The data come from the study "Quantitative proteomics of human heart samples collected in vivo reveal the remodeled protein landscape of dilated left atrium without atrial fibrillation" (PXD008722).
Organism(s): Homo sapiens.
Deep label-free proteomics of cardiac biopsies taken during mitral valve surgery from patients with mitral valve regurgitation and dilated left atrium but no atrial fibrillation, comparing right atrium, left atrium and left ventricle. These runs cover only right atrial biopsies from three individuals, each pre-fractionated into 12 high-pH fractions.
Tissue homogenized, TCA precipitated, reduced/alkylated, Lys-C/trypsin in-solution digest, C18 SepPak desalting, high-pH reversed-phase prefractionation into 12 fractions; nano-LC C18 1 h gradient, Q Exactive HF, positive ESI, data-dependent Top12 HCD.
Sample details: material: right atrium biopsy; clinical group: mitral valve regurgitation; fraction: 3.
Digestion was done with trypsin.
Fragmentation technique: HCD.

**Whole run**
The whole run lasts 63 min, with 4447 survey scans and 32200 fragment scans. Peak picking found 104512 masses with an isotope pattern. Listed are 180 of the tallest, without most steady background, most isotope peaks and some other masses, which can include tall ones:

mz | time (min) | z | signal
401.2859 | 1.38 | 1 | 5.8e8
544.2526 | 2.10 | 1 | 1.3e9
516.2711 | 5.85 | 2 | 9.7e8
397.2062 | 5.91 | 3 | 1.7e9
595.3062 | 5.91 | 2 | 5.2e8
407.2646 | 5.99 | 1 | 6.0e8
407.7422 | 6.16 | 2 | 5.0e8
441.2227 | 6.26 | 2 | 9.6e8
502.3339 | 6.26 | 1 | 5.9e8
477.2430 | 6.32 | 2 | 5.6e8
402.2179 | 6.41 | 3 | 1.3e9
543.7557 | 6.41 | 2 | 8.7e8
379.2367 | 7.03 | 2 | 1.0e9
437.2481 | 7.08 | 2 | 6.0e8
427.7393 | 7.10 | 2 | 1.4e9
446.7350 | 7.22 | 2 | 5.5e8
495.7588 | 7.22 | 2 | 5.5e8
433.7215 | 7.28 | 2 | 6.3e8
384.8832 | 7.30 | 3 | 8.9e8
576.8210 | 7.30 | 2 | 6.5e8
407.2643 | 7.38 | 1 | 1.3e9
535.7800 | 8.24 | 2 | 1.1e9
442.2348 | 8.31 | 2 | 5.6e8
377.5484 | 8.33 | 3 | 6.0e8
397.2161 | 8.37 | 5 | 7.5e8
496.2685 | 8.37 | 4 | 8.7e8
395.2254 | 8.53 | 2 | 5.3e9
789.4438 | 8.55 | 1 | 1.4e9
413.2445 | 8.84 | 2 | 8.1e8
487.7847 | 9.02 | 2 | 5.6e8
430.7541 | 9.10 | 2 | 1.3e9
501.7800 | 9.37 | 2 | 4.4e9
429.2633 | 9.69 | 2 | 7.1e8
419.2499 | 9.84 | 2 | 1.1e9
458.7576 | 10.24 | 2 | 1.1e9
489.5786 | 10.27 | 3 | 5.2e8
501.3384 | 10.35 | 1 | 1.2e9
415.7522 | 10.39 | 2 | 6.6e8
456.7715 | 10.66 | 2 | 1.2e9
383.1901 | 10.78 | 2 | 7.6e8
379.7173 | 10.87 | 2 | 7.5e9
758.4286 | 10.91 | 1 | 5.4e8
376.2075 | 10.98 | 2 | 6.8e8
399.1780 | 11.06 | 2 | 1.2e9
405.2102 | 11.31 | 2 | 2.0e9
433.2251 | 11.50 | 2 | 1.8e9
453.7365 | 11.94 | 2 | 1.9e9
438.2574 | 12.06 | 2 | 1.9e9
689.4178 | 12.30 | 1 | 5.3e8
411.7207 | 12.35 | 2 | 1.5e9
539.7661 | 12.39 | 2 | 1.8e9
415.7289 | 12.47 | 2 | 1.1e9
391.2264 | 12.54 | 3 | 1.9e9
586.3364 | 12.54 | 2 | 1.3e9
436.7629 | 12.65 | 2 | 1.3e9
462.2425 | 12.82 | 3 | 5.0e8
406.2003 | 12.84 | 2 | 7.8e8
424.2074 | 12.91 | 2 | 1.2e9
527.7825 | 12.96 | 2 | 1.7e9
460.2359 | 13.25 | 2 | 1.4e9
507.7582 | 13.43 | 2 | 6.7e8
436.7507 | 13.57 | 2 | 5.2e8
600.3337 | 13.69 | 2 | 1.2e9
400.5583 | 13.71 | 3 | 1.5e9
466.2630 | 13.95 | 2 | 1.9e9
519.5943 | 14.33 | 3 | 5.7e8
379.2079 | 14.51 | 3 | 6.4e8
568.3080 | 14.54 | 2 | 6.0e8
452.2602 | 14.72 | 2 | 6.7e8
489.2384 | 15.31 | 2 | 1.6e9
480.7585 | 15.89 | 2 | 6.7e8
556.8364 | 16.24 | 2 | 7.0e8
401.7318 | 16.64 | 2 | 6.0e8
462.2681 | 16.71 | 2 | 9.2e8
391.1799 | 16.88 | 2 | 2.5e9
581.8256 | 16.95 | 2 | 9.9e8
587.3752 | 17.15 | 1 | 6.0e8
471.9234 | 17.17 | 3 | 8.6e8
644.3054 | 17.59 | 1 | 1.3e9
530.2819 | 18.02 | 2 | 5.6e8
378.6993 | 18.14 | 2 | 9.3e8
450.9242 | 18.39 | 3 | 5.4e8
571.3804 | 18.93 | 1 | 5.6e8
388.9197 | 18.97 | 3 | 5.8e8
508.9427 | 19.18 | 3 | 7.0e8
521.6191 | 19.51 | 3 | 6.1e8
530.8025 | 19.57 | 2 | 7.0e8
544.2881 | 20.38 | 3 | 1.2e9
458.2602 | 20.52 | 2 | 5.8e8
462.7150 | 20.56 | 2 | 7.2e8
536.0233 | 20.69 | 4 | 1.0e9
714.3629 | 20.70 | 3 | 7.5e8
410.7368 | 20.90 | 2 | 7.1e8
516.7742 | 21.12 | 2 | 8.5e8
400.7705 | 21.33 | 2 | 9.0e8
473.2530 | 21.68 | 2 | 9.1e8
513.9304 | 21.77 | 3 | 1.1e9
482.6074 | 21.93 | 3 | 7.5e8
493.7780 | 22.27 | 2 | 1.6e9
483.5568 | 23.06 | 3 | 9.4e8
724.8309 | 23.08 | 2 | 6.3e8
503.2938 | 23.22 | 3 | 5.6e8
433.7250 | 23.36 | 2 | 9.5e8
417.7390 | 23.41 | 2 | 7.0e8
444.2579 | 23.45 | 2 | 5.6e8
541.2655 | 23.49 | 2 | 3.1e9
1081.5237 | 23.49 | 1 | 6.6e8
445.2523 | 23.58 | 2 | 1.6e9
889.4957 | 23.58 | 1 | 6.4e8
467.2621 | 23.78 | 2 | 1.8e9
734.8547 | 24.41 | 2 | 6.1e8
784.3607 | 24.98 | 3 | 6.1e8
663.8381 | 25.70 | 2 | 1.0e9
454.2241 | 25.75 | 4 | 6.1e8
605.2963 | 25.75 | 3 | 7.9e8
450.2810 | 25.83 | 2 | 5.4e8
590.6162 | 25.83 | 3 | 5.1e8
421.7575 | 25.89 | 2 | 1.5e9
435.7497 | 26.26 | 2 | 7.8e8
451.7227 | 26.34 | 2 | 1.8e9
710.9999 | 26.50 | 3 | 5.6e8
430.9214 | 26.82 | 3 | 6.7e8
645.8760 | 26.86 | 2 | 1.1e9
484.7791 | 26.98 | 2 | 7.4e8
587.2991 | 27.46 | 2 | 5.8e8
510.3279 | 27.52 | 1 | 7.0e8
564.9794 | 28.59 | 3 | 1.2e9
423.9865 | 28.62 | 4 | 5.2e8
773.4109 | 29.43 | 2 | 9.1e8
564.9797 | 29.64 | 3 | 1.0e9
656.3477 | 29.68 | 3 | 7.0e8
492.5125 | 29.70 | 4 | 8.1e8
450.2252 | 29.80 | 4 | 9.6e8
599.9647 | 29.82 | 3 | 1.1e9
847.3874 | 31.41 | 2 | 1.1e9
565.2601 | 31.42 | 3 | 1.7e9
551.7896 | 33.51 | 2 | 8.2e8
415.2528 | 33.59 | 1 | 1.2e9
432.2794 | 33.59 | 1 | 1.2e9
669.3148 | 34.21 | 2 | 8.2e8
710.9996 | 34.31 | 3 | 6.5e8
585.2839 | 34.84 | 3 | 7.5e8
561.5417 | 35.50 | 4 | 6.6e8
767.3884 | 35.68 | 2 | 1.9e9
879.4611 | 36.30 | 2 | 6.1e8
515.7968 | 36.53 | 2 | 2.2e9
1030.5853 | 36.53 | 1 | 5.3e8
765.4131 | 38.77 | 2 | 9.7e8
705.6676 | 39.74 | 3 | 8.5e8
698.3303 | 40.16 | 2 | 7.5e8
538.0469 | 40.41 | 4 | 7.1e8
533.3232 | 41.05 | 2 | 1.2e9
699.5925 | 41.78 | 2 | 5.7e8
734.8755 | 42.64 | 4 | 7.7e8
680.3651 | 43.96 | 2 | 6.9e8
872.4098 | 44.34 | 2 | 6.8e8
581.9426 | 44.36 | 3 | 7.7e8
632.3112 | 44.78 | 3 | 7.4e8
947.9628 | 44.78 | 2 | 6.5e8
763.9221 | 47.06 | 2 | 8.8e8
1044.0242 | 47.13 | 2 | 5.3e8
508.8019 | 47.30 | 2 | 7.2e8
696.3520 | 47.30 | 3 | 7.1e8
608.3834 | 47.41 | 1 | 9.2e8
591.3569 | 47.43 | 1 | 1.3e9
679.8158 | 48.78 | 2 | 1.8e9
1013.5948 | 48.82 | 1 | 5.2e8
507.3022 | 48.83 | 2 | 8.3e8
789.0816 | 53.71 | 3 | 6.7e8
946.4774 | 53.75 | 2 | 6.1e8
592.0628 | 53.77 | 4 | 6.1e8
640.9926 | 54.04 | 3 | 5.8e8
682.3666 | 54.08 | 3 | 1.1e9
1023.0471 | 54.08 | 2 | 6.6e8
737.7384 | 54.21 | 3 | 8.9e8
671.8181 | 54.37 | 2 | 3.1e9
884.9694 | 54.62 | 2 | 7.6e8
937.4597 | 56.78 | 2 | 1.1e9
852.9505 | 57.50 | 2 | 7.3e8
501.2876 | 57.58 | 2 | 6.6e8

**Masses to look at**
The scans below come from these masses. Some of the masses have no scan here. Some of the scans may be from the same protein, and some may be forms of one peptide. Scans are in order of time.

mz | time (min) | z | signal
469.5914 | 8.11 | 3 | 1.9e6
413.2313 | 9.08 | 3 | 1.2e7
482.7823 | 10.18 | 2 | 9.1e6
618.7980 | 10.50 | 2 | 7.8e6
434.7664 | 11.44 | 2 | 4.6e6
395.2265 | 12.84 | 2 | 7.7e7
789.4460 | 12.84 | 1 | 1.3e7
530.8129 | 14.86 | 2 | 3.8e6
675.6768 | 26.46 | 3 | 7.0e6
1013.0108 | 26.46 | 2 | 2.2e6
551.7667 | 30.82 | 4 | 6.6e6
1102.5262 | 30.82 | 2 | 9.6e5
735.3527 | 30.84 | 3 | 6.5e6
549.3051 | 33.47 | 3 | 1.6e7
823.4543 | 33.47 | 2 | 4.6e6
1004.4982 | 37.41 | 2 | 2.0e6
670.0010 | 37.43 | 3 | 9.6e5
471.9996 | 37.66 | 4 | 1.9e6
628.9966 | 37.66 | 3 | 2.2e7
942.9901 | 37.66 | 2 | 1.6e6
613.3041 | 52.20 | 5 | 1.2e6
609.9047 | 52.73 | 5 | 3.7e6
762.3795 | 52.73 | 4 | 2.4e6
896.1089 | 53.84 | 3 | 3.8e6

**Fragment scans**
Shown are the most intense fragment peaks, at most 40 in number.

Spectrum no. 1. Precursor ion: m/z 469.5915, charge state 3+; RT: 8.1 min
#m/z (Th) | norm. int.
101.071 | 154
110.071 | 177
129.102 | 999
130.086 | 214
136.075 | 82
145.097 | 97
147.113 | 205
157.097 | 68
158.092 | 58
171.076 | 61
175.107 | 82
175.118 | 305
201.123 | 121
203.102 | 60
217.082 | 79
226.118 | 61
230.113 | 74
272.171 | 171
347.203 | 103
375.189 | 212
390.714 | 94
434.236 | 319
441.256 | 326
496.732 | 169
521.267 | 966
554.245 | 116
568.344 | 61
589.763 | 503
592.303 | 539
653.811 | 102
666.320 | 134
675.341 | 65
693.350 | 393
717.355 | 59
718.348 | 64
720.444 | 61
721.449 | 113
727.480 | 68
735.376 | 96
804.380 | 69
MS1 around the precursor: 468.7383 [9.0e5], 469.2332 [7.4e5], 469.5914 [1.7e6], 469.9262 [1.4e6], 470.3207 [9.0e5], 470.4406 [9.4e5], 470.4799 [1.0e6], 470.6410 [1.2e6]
ID: KKDLTQTASSTAR
Confidence: 99%
Source protein: Myoferlin (MYOF, Q9NZM1)
Ions assigned: 175.118 (y1 +R); 347.203 (y3 +TA); 434.236 (y4 +S); 521.267 (y5 +S); 592.303 (y6 +A); 693.350 (y7 +T); 129.102 (b2++ +KK); 158.092 (y1-NH3); 675.341 (y7-H2O); 804.380 (y8-NH3); 568.344 (b5-H2O); 230.113 (TQ internal); 101.071 (immonium Q)

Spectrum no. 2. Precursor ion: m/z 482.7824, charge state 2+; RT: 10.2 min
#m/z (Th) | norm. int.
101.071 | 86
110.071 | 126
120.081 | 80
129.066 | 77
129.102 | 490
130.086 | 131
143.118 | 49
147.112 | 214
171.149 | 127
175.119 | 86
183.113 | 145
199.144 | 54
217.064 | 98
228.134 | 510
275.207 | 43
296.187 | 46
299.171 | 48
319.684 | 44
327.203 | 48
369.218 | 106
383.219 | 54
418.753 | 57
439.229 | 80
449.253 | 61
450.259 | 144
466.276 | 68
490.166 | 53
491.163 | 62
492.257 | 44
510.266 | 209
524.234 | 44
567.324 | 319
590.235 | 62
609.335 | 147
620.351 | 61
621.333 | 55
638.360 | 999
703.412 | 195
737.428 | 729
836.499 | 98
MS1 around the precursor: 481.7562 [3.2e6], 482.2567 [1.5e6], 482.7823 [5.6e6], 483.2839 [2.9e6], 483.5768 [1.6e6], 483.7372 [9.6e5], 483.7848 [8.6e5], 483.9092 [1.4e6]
ID: GAVVATYRK
Confidence: 99%
Source protein: Deaminated glutathione amidase (NIT1, Q86X76)
Ions assigned: 147.112 (y1 +K); 466.276 (y3 +YR); 567.324 (y4 +T); 638.360 (y5 +A); 319.684 (y5++); 737.428 (y6 +V); 369.218 (y6++); 836.499 (y7 +V); 418.753 (y7++); 129.066 (b2 +GA); 228.134 (b3 +V); 327.203 (b4 +V); 129.102 (y1-H2O); 130.086 (y1-NH3); 449.253 (y3-NH3); 620.351 (y5-H2O); 621.333 (y5-NH3); 101.071 (a2); 171.149 (VV-CO internal); 199.144 (VV internal); 492.257 (ATYR internal)

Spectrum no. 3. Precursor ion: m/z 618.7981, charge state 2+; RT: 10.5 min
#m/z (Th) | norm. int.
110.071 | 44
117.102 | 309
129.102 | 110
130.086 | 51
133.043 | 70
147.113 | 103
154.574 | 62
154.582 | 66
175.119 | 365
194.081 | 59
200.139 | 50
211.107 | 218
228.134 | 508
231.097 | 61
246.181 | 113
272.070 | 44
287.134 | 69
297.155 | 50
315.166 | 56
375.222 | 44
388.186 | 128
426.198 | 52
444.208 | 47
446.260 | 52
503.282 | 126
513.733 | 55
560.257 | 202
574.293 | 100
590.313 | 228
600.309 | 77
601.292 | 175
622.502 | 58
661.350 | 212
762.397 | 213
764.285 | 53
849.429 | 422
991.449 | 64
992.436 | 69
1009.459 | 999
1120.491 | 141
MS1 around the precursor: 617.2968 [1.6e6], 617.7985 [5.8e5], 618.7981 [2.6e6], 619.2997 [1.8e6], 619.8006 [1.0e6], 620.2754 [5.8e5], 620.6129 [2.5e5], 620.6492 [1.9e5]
ID: VQC[Carbamidomethyl]STASGAEVK
Confidence: 99%
Source protein: Protein phosphatase 1 regulatory subunit 3G (PPP1R3G, B7ZBB8)
Ions assigned: 147.113 (y1 +K); 246.181 (y2 +V); 375.222 (y3 +E); 446.260 (y4 +A); 503.282 (y5 +G); 590.313 (y6 +S); 661.350 (y7 +A); 762.397 (y8 +T); 849.429 (y9 +S); 1009.459 (y10 +C[Carbamidomethyl]); 228.134 (b2 +VQ); 129.102 (y1-H2O); 130.086 (y1-NH3); 991.449 (y10-H2O); 992.436 (y10-NH3); 1120.491 (y11-NH3); 560.257 (y11-H2O++); 211.107 (b2-NH3); 200.139 (a2); 287.134 (ASGA internal); 133.043 (immonium C(cam))

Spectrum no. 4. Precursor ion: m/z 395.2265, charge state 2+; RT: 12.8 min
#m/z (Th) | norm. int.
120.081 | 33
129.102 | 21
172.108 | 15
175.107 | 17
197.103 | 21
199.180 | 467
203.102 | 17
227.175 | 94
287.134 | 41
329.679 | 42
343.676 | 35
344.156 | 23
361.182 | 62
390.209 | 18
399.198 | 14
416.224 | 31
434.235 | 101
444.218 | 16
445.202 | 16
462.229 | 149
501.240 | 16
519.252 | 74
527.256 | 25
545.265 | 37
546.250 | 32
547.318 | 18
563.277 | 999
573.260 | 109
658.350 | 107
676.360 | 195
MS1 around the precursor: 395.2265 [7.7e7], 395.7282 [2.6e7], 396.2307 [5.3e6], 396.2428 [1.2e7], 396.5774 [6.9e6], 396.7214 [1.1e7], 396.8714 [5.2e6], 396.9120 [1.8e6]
ID: LLTTGRE
Confidence: 95%
Source protein: Vacuolar protein sorting-associated protein VTA1 homolog (VTA1, Q9NP79)
Ions assigned: 361.182 (y3 +GRE); 462.229 (y4 +T); 563.277 (y5 +T); 676.360 (y6 +L); 227.175 (b2 +LL); 287.134 (y2-NH3); 344.156 (y3-NH3); 444.218 (y4-H2O); 445.202 (y4-NH3); 545.265 (y5-H2O); 546.250 (y5-NH3); 658.350 (y6-H2O); 329.679 (y6-H2O++); 199.180 (a2); 175.107 (TT-CO internal); 203.102 (TT internal); 416.224 (TTGR internal)

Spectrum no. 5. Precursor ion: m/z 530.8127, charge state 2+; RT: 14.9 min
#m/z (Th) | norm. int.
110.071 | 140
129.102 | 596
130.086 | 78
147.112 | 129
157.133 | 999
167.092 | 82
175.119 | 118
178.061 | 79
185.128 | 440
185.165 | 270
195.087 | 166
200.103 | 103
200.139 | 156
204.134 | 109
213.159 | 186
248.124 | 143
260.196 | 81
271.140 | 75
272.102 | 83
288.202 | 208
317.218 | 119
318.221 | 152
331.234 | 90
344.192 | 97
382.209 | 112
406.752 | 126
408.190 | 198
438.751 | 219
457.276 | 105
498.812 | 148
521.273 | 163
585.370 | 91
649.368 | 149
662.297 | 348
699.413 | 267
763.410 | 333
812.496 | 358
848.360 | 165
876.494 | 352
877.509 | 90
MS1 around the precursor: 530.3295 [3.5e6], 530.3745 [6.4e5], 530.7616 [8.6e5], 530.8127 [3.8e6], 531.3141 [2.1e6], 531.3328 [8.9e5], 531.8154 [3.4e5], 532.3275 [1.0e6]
ID: AIINKINM[Oxidation]K
Confidence: 99%
Source protein: Medium-chain acyl-CoA ligase ACSF2, mitochondrial (ACSF2, Q96CM8)
Ions assigned: 147.112 (y1 +K); 408.190 (y3 +NM[Oxidation]); 521.273 (y4 +I); 649.368 (y5 +K); 763.410 (y6 +N); 382.209 (y6++); 876.494 (y7 +I); 438.751 (y7++); 185.128 (b2 +AI); 129.102 (y1-H2O); 130.086 (y1-NH3); 344.192 (y3-CH4SO); 457.276 (y4-CH4SO); 585.370 (y5-CH4SO); 699.413 (y6-CH4SO); 812.496 (y7-CH4SO); 406.752 (y7-CH4SO++); 157.133 (a2); 498.812 (precursor-CH4SO++)

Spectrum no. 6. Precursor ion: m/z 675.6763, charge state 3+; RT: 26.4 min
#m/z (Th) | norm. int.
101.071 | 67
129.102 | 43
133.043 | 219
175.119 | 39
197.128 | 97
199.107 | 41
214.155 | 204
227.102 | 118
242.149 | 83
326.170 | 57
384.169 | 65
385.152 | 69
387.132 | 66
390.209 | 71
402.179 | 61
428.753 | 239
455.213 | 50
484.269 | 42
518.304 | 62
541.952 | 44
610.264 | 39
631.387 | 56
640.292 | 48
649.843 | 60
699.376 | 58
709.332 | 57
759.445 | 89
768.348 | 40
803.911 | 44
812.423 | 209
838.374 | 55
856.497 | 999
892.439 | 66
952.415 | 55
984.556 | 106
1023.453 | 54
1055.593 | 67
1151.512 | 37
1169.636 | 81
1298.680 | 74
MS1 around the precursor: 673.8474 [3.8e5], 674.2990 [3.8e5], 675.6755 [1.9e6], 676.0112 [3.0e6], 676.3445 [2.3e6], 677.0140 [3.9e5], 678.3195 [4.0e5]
ID: QIC[Carbamidomethyl]PEVENAQPGALKSQR
Confidence: 99%
Source protein: Medium-chain acyl-CoA ligase ACSF2, mitochondrial (ACSF2, Q96CM8)
Ions assigned: 175.119 (y1 +R); 390.209 (y3 +SQ); 518.304 (y4 +K); 631.387 (y5 +L); 759.445 (y7 +GA); 856.497 (y8 +P); 428.753 (y8++); 984.556 (y9 +Q); 1055.593 (y10 +A); 1169.636 (y11 +N); 1298.680 (y12 +E); 649.843 (y12++); 699.376 (y13++ +V); 812.423 (y15++ +PE); 541.952 (y15+++); 892.439 (y16++ +C[Carbamidomethyl]); 242.149 (b2 +QI); 402.179 (b3 +C[Carbamidomethyl]); 484.269 (y9-NH3++); 803.911 (y15-NH3++); 384.169 (b3-H2O); 385.152 (b3-NH3); 610.264 (b5-H2O); 709.332 (b6-H2O); 838.374 (b7-H2O); 952.415 (b8-H2O); 1023.453 (b9-H2O); 1151.512 (b10-H2O); 101.071 (a1); 214.155 (a2); 199.107 (PE-CO internal); 227.102 (PE internal); 326.170 (PEV internal); 387.132 (C[Carbamidomethyl]PE internal); 455.213 (PEVE internal); 640.292 (PEVENA internal); 133.043 (immonium C(cam))

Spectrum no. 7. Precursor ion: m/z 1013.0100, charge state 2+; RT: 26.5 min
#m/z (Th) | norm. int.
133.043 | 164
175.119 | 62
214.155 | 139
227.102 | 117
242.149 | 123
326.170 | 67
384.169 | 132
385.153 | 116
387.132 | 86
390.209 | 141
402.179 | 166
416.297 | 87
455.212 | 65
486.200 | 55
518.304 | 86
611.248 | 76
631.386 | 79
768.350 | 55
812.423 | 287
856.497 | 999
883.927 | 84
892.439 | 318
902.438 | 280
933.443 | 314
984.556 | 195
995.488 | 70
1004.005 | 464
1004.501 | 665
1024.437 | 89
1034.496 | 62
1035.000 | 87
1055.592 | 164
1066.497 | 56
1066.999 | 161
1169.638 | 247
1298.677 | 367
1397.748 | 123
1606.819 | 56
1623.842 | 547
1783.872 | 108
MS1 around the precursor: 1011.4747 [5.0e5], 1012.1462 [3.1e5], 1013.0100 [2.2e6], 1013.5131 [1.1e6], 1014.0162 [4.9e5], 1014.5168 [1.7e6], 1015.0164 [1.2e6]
The same neutral mass as scan 6, in a different charge state and at about the same time. Shared peaks include scan 6's y5, y8, y9, y10, y11, y12, y15++ and y16++.
ID: QIC[Carbamidomethyl]PEVENAQPGALKSQR
Confidence: 99%
Source protein: Medium-chain acyl-CoA ligase ACSF2, mitochondrial (ACSF2, Q96CM8)
Ions assigned: 175.119 (y1 +R); 390.209 (y3 +SQ); 518.304 (y4 +K); 631.386 (y5 +L); 856.497 (y8 +PGA); 984.556 (y9 +Q); 1055.592 (y10 +A); 1169.638 (y11 +N); 1298.677 (y12 +E); 1397.748 (y13 +V); 1623.842 (y15 +PE); 812.423 (y15++); 1783.872 (y16 +C[Carbamidomethyl]); 892.439 (y16++); 242.149 (b2 +QI); 402.179 (b3 +C[Carbamidomethyl]); 1606.819 (y15-NH3); 883.927 (y16-NH3++); 384.169 (b3-H2O); 385.153 (b3-NH3); 611.248 (b5-NH3); 1024.437 (b9-NH3); 214.155 (a2); 1004.005 (precursor-H2O++); 1004.501 (precursor-NH3++); 227.102 (PE internal); 326.170 (PEV internal); 387.132 (C[Carbamidomethyl]PE internal); 455.212 (PEVE internal); 486.200 (C[Carbamidomethyl]PEV internal); 133.043 (immonium C(cam))

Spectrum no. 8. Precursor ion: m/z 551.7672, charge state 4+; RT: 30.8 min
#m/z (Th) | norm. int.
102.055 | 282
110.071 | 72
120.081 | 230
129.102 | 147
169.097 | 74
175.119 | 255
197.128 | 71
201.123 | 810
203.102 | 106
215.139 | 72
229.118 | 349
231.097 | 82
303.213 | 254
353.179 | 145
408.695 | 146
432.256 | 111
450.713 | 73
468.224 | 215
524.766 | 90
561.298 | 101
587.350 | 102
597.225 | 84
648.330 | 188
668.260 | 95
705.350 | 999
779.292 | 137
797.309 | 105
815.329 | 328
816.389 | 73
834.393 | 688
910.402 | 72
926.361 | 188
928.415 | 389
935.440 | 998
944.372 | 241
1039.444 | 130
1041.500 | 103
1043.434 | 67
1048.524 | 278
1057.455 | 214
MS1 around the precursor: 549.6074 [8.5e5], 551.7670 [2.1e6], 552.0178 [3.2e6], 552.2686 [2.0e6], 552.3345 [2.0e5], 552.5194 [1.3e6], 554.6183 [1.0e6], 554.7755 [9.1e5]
ID: VEGTDGHEAFLLTEGSEEKR
Confidence: 99%
Source protein: Mitofusin-2 (MFN2, O95140)
Ions assigned: 175.119 (y1 +R); 303.213 (y2 +K); 432.256 (y3 +E); 561.298 (y4 +E); 648.330 (y5 +S); 705.350 (y6 +G); 353.179 (y6++); 834.393 (y7 +E); 935.440 (y8 +T); 468.224 (y8++); 1048.524 (y9 +L); 524.766 (y9++); 229.118 (b2 +VE); 1043.434 (b10); 816.389 (y7-H2O); 408.695 (y7-H2O++); 201.123 (a2); 197.128 (LT-H2O internal); 203.102 (TE-CO internal); 215.139 (LT internal); 231.097 (TE internal); 102.055 (immonium E); 110.071 (immonium H); 120.081 (immonium F)

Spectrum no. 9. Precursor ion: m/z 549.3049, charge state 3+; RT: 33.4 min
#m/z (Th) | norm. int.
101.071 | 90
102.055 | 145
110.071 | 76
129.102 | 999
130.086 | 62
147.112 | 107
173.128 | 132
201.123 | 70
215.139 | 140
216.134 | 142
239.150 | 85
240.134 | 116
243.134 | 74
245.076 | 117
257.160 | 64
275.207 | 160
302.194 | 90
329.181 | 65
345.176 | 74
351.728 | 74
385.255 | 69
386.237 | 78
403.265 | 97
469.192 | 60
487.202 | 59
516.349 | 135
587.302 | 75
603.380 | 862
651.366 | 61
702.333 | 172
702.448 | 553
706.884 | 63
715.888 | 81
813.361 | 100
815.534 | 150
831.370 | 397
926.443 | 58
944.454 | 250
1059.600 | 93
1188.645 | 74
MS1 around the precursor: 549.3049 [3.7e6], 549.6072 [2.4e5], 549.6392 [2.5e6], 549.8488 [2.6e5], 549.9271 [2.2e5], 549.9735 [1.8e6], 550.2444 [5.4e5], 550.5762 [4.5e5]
ID: SKQ[Deamidated]LEDELVSLQKK
Confidence: 99%
Source protein: Tropomyosin alpha-1 chain (TPM1, P09493)
Ions assigned: 147.112 (y1 +K); 275.207 (y2 +K); 403.265 (y3 +Q); 516.349 (y4 +L); 603.380 (y5 +S); 302.194 (y5++); 702.448 (y6 +V); 351.728 (y6++); 815.534 (y7 +L); 1059.600 (y9 +DE); 1188.645 (y10 +E); 651.366 (y11++ +L); 715.888 (y12++ +Q[Deamidated]); 216.134 (b2 +SK); 345.176 (b3 +Q[Deamidated]); 587.302 (b5 +LE); 702.333 (b6 +D); 831.370 (b7 +E); 944.454 (b8 +L); 129.102 (y1-H2O); 130.086 (y1-NH3); 385.255 (y3-H2O); 386.237 (y3-NH3); 706.884 (y12-H2O++); 813.361 (b7-H2O); 926.443 (b8-H2O); 173.128 (SL-CO internal); 201.123 (SL internal); 215.139 (Q[Deamidated]L-CO internal); 243.134 (Q[Deamidated]L internal); 245.076 (ED internal); 257.160 (QK internal); 329.181 (SLQ internal); 487.202 (Q[Deamidated]LED internal); 101.071 (immonium Q); 102.055 (immonium E)

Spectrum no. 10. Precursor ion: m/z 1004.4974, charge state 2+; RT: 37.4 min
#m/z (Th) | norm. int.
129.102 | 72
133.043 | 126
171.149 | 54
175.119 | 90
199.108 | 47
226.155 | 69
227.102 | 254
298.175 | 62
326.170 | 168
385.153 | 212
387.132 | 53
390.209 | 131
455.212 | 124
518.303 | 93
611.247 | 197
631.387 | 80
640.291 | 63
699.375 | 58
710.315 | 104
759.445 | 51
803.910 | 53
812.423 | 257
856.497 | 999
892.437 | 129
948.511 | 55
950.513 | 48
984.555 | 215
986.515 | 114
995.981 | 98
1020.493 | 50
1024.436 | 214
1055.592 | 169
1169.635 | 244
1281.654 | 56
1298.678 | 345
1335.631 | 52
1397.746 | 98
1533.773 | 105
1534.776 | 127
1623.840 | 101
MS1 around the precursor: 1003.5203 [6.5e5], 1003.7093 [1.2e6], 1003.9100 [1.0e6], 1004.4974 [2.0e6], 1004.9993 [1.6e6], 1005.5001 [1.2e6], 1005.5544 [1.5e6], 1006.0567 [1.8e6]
Relative to scan 7, the neutral mass is about 17.03 Da lighter. The peaks in common include scan 7's y9, y10, y11, y12, y13, y15, y15++ and y16++. Moved by the same mass: that scan's b3 to 385.153.
ID: [Gln->pyro-Glu]-QIC[Carbamidomethyl]PEVENAQPGALKSQR
Confidence: 99%
Source protein: Medium-chain acyl-CoA ligase ACSF2, mitochondrial (ACSF2, Q96CM8)
Ions assigned: 175.119 (y1 +R); 390.209 (y3 +SQ); 518.303 (y4 +K); 631.387 (y5 +L); 759.445 (y7 +GA); 856.497 (y8 +P); 984.555 (y9 +Q); 1055.592 (y10 +A); 1169.635 (y11 +N); 1298.678 (y12 +E); 1397.746 (y13 +V); 699.375 (y13++); 1623.840 (y15 +PE); 812.423 (y15++); 892.437 (y16++ +C[Carbamidomethyl]); 385.153 (b3 +[Gln->pyro-Glu]-QIC[Carbamidomethyl]); 611.247 (b5 +PE); 710.315 (b6 +V); 1024.436 (b9 +ENA); 1281.654 (y12-NH3); 803.910 (y15-NH3++); 995.981 (precursor-NH3++); 199.108 (PE-CO internal); 227.102 (PE internal); 326.170 (PEV internal); 387.132 (C[Carbamidomethyl]PE internal); 455.212 (PEVE internal); 640.291 (PEVENA internal); 133.043 (immonium C(cam))

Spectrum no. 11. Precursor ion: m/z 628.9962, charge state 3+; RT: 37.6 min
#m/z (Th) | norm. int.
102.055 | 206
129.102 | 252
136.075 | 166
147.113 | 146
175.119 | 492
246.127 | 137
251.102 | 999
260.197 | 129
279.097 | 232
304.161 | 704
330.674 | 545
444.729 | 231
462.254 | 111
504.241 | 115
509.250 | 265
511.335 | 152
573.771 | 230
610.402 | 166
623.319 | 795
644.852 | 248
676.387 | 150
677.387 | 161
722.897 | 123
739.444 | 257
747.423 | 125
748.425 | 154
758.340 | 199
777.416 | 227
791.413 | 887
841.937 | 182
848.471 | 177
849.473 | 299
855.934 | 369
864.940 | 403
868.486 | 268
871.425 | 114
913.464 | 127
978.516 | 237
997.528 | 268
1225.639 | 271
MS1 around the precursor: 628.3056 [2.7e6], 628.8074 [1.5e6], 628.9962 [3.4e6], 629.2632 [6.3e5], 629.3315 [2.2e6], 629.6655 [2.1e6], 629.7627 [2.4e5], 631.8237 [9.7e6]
ID: RIQLVEEELDRAQ[Deamidated]ER
Confidence: 98%
Source protein: Tropomyosin alpha-1 chain (TPM1, P09493) (or a close relative)
Ions assigned: 175.119 (y1 +R); 304.161 (y2 +E); 504.241 (y4 +AQ[Deamidated]); 330.674 (y5++ +R); 444.729 (y7++ +LD); 509.250 (y8++ +E); 573.771 (y9++ +E); 864.940 (y14++); 511.335 (b4); 610.402 (b5 +V); 739.444 (b6 +E); 868.486 (b7 +E); 997.528 (b8 +E); 1225.639 (b10 +LD); 791.413 (b13++ +RAQ[Deamidated]); 855.934 (b14++ +E); 758.340 (y6-NH3); 871.425 (y7-NH3); 623.319 (precursor-NH3+++); 102.055 (immonium E)

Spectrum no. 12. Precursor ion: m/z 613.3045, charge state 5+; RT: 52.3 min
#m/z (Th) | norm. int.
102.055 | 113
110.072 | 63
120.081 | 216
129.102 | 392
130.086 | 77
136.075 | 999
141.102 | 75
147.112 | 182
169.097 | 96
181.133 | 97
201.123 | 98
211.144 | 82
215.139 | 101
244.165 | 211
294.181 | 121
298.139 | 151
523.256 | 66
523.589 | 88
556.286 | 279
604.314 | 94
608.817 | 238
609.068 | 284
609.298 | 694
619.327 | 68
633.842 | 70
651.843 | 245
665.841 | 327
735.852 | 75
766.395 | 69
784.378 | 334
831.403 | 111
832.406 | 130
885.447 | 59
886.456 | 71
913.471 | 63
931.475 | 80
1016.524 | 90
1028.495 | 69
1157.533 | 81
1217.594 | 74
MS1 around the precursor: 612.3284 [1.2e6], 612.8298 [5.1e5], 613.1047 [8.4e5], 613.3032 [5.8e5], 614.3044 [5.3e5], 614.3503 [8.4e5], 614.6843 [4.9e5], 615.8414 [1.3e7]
ID: SKDM[Oxidation]IIRGGENIYPAELEDFFHTHPK at M+2
Confidence: 90%
Source protein: Medium-chain acyl-CoA ligase ACSF2, mitochondrial (ACSF2, Q96CM8)
Ions assigned: 147.112 (y1 +K); 244.165 (y2 +P); 619.327 (y5 +HTH); 766.395 (y6 +F); 913.471 (y7 +F); 1028.495 (y8 +D); 1157.533 (y9 +E); 735.852 (y12++ +AEL); 784.378 (y13++ +P); 523.256 (y13+++); 1217.594 (b11); 609.298 (b11++); 665.841 (b12++ +I); 129.102 (y1-H2O); 130.086 (y1-NH3); 141.102 (PA-CO internal); 169.097 (PA internal); 298.139 (PAE internal); 102.055 (immonium E); 110.072 (immonium H); 120.081 (immonium F); 136.075 (immonium Y); 523.589 (y13+++ isotope)

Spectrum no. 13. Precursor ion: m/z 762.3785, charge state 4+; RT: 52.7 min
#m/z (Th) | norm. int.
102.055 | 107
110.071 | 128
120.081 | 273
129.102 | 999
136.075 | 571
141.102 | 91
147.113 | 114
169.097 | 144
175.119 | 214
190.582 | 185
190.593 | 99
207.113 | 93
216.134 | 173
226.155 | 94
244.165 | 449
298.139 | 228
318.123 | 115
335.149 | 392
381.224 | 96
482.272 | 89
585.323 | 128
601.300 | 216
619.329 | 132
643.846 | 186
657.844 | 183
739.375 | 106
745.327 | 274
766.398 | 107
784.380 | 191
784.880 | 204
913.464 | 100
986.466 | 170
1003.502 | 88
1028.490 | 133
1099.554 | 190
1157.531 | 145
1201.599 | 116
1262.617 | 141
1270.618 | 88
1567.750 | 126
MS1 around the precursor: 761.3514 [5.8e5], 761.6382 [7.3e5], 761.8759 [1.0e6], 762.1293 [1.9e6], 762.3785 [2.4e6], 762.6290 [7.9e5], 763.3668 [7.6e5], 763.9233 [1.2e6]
ID: SKDMIIRGGENIYPAELEDFFHTHPK at M+2
Confidence: 99%
Source protein: Medium-chain acyl-CoA ligase ACSF2, mitochondrial (ACSF2, Q96CM8)
Ions assigned: 147.113 (y1 +K); 244.165 (y2 +P); 381.224 (y3 +H); 482.272 (y4 +T); 619.329 (y5 +H); 207.113 (y5+++); 766.398 (y6 +F); 913.464 (y7 +F); 1028.490 (y8 +D); 1157.531 (y9 +E); 1270.618 (y10 +L); 1567.750 (y13 +PAE); 784.380 (y13++); 216.134 (b2 +SK); 1201.599 (b11); 601.300 (b11++); 657.844 (b12++ +I); 739.375 (b13++ +Y); 129.102 (y1-H2O); 226.155 (y2-H2O); 141.102 (PA-CO internal); 169.097 (PA internal); 298.139 (PAE internal); 102.055 (immonium E); 110.071 (immonium H); 120.081 (immonium F); 136.075 (immonium Y); 784.880 (y13++ isotope)

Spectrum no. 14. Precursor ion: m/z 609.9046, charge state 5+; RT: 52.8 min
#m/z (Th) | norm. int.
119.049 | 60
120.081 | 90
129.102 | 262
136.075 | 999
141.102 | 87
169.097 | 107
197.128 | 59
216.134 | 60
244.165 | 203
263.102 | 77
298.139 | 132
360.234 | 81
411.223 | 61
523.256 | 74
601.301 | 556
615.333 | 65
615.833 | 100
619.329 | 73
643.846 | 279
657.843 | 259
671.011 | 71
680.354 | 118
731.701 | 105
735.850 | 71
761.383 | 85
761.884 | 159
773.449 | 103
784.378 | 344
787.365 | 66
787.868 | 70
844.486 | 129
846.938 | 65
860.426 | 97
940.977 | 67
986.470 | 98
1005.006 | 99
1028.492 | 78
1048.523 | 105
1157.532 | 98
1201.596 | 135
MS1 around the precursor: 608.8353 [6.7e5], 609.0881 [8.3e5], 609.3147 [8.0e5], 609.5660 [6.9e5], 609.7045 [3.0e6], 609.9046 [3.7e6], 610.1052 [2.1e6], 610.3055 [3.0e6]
ID: SKDMIIRGGENIYPAELEDFFHTHPK at M+1
Confidence: 90%
Source protein: Medium-chain acyl-CoA ligase ACSF2, mitochondrial (ACSF2, Q96CM8)
Ions assigned: 244.165 (y2 +PK); 619.329 (y5 +HTH); 1028.492 (y8 +DFF); 1157.532 (y9 +E); 735.850 (y12++ +AEL); 784.378 (y13++ +P); 523.256 (y13+++); 216.134 (b2 +SK); 1201.596 (b11); 601.301 (b11++); 657.843 (b12++ +I); 129.102 (y1-H2O); 141.102 (PA-CO internal); 169.097 (PA internal); 263.102 (DF internal); 298.139 (PAE internal); 411.223 (PAEL internal); 120.081 (immonium F); 136.075 (immonium Y)

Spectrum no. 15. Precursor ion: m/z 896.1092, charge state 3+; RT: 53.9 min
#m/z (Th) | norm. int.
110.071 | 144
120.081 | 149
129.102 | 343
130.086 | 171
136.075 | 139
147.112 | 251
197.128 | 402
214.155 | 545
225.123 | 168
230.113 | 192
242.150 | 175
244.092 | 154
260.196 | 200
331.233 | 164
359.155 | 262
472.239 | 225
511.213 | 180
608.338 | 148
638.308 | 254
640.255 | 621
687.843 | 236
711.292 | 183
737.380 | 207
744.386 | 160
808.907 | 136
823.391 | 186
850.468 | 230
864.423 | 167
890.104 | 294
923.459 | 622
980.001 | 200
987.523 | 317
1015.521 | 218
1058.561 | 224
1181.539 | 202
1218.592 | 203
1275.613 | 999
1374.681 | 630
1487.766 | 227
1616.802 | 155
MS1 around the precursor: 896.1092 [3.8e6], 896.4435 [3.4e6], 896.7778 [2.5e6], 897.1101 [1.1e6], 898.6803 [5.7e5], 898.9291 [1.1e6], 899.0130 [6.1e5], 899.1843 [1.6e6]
ID: QLGDNEAITQEIVGC[Carbamidomethyl]AHLENYALK
Confidence: 99%
Source protein: Vacuolar protein sorting-associated protein VTA1 homolog (VTA1, Q9NP79)
Ions assigned: 147.112 (y1 +K); 260.196 (y2 +L); 331.233 (y3 +A); 608.338 (y5 +NY); 737.380 (y6 +E); 850.468 (y7 +L); 987.523 (y8 +H); 1058.561 (y9 +A); 1218.592 (y10 +C[Carbamidomethyl]); 1275.613 (y11 +G); 638.308 (y11++); 1374.681 (y12 +V); 687.843 (y12++); 1487.766 (y13 +I); 744.386 (y13++); 1616.802 (y14 +E); 808.907 (y14++); 923.459 (y16++ +TQ); 980.001 (y17++ +I); 1015.521 (y18++ +A); 242.150 (b2 +QL); 129.102 (y1-H2O); 130.086 (y1-NH3); 864.423 (y15-NH3++); 225.123 (b2-NH3); 511.213 (b5-NH3); 640.255 (b6-NH3); 711.292 (b7-NH3); 823.391 (b8-H2O); 1181.539 (b11-H2O); 214.155 (a2); 890.104 (precursor-H2O+++); 230.113 (TQ internal); 244.092 (NE internal); 359.155 (TQE internal); 472.239 (ITQE internal); 110.071 (immonium H); 136.075 (immonium Y)

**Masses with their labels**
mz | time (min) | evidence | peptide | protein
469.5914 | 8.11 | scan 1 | KKDLTQTASSTAR | MYOF
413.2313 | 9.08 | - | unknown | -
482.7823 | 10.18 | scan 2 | GAVVATYRK | NIT1
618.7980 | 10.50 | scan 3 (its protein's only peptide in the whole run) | VQC[Carbamidomethyl]STASGAEVK | PPP1R3G (rests on one peptide)
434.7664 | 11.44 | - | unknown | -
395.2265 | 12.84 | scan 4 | LLTTGRE | VTA1
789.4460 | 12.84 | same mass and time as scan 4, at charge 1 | LLTTGRE | VTA1
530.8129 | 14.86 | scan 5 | AIINKINM[Oxidation]K | ACSF2
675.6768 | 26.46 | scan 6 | QIC[Carbamidomethyl]PEVENAQPGALKSQR | ACSF2
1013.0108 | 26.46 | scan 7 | QIC[Carbamidomethyl]PEVENAQPGALKSQR | ACSF2
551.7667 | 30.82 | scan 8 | VEGTDGHEAFLLTEGSEEKR | MFN2
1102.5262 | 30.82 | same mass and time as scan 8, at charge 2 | VEGTDGHEAFLLTEGSEEKR | MFN2
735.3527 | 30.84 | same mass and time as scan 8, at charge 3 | VEGTDGHEAFLLTEGSEEKR | MFN2
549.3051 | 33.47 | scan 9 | SKQ[Deamidated]LEDELVSLQKK | TPM1
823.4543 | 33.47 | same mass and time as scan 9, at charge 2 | SKQ[Deamidated]LEDELVSLQKK | TPM1
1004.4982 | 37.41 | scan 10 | [Gln->pyro-Glu]-QIC[Carbamidomethyl]PEVENAQPGALKSQR | ACSF2
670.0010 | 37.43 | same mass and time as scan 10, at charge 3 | [Gln->pyro-Glu]-QIC[Carbamidomethyl]PEVENAQPGALKSQR | ACSF2
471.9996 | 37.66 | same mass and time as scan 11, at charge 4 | RIQLVEEELDRAQ[Deamidated]ER | TPM1 (or a close relative)
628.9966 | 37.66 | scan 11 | RIQLVEEELDRAQ[Deamidated]ER | TPM1 (or a close relative)
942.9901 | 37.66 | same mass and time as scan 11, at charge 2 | RIQLVEEELDRAQ[Deamidated]ER | TPM1 (or a close relative)
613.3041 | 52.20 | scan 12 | SKDM[Oxidation]IIRGGENIYPAELEDFFHTHPK at M+2 | ACSF2
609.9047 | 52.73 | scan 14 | SKDMIIRGGENIYPAELEDFFHTHPK at M+1 | ACSF2
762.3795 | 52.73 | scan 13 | SKDMIIRGGENIYPAELEDFFHTHPK at M+2 | ACSF2
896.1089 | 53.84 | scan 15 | QLGDNEAITQEIVGC[Carbamidomethyl]AHLENYALK | VTA1

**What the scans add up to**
- Scans 4 and 15: 2 peptides of Vacuolar protein sorting-associated protein VTA1 homolog (VTA1, Q9NP79). These scans cover residues 73-96 and 301-307 of its 307 residues.
- Scans 5, 6, 7, 10, 12, 13 and 14: 3 peptides of Medium-chain acyl-CoA ligase ACSF2, mitochondrial (ACSF2, Q96CM8). These scans cover residues 192-209, 394-402 and 509-534 of its 615 residues.
- Scans 9 and 11: 2 peptides of Tropomyosin alpha-1 chain (TPM1, P09493). These scans cover residues 36-49 and 91-105 of its 284 residues. 1 of the peptides could also come from a close relative.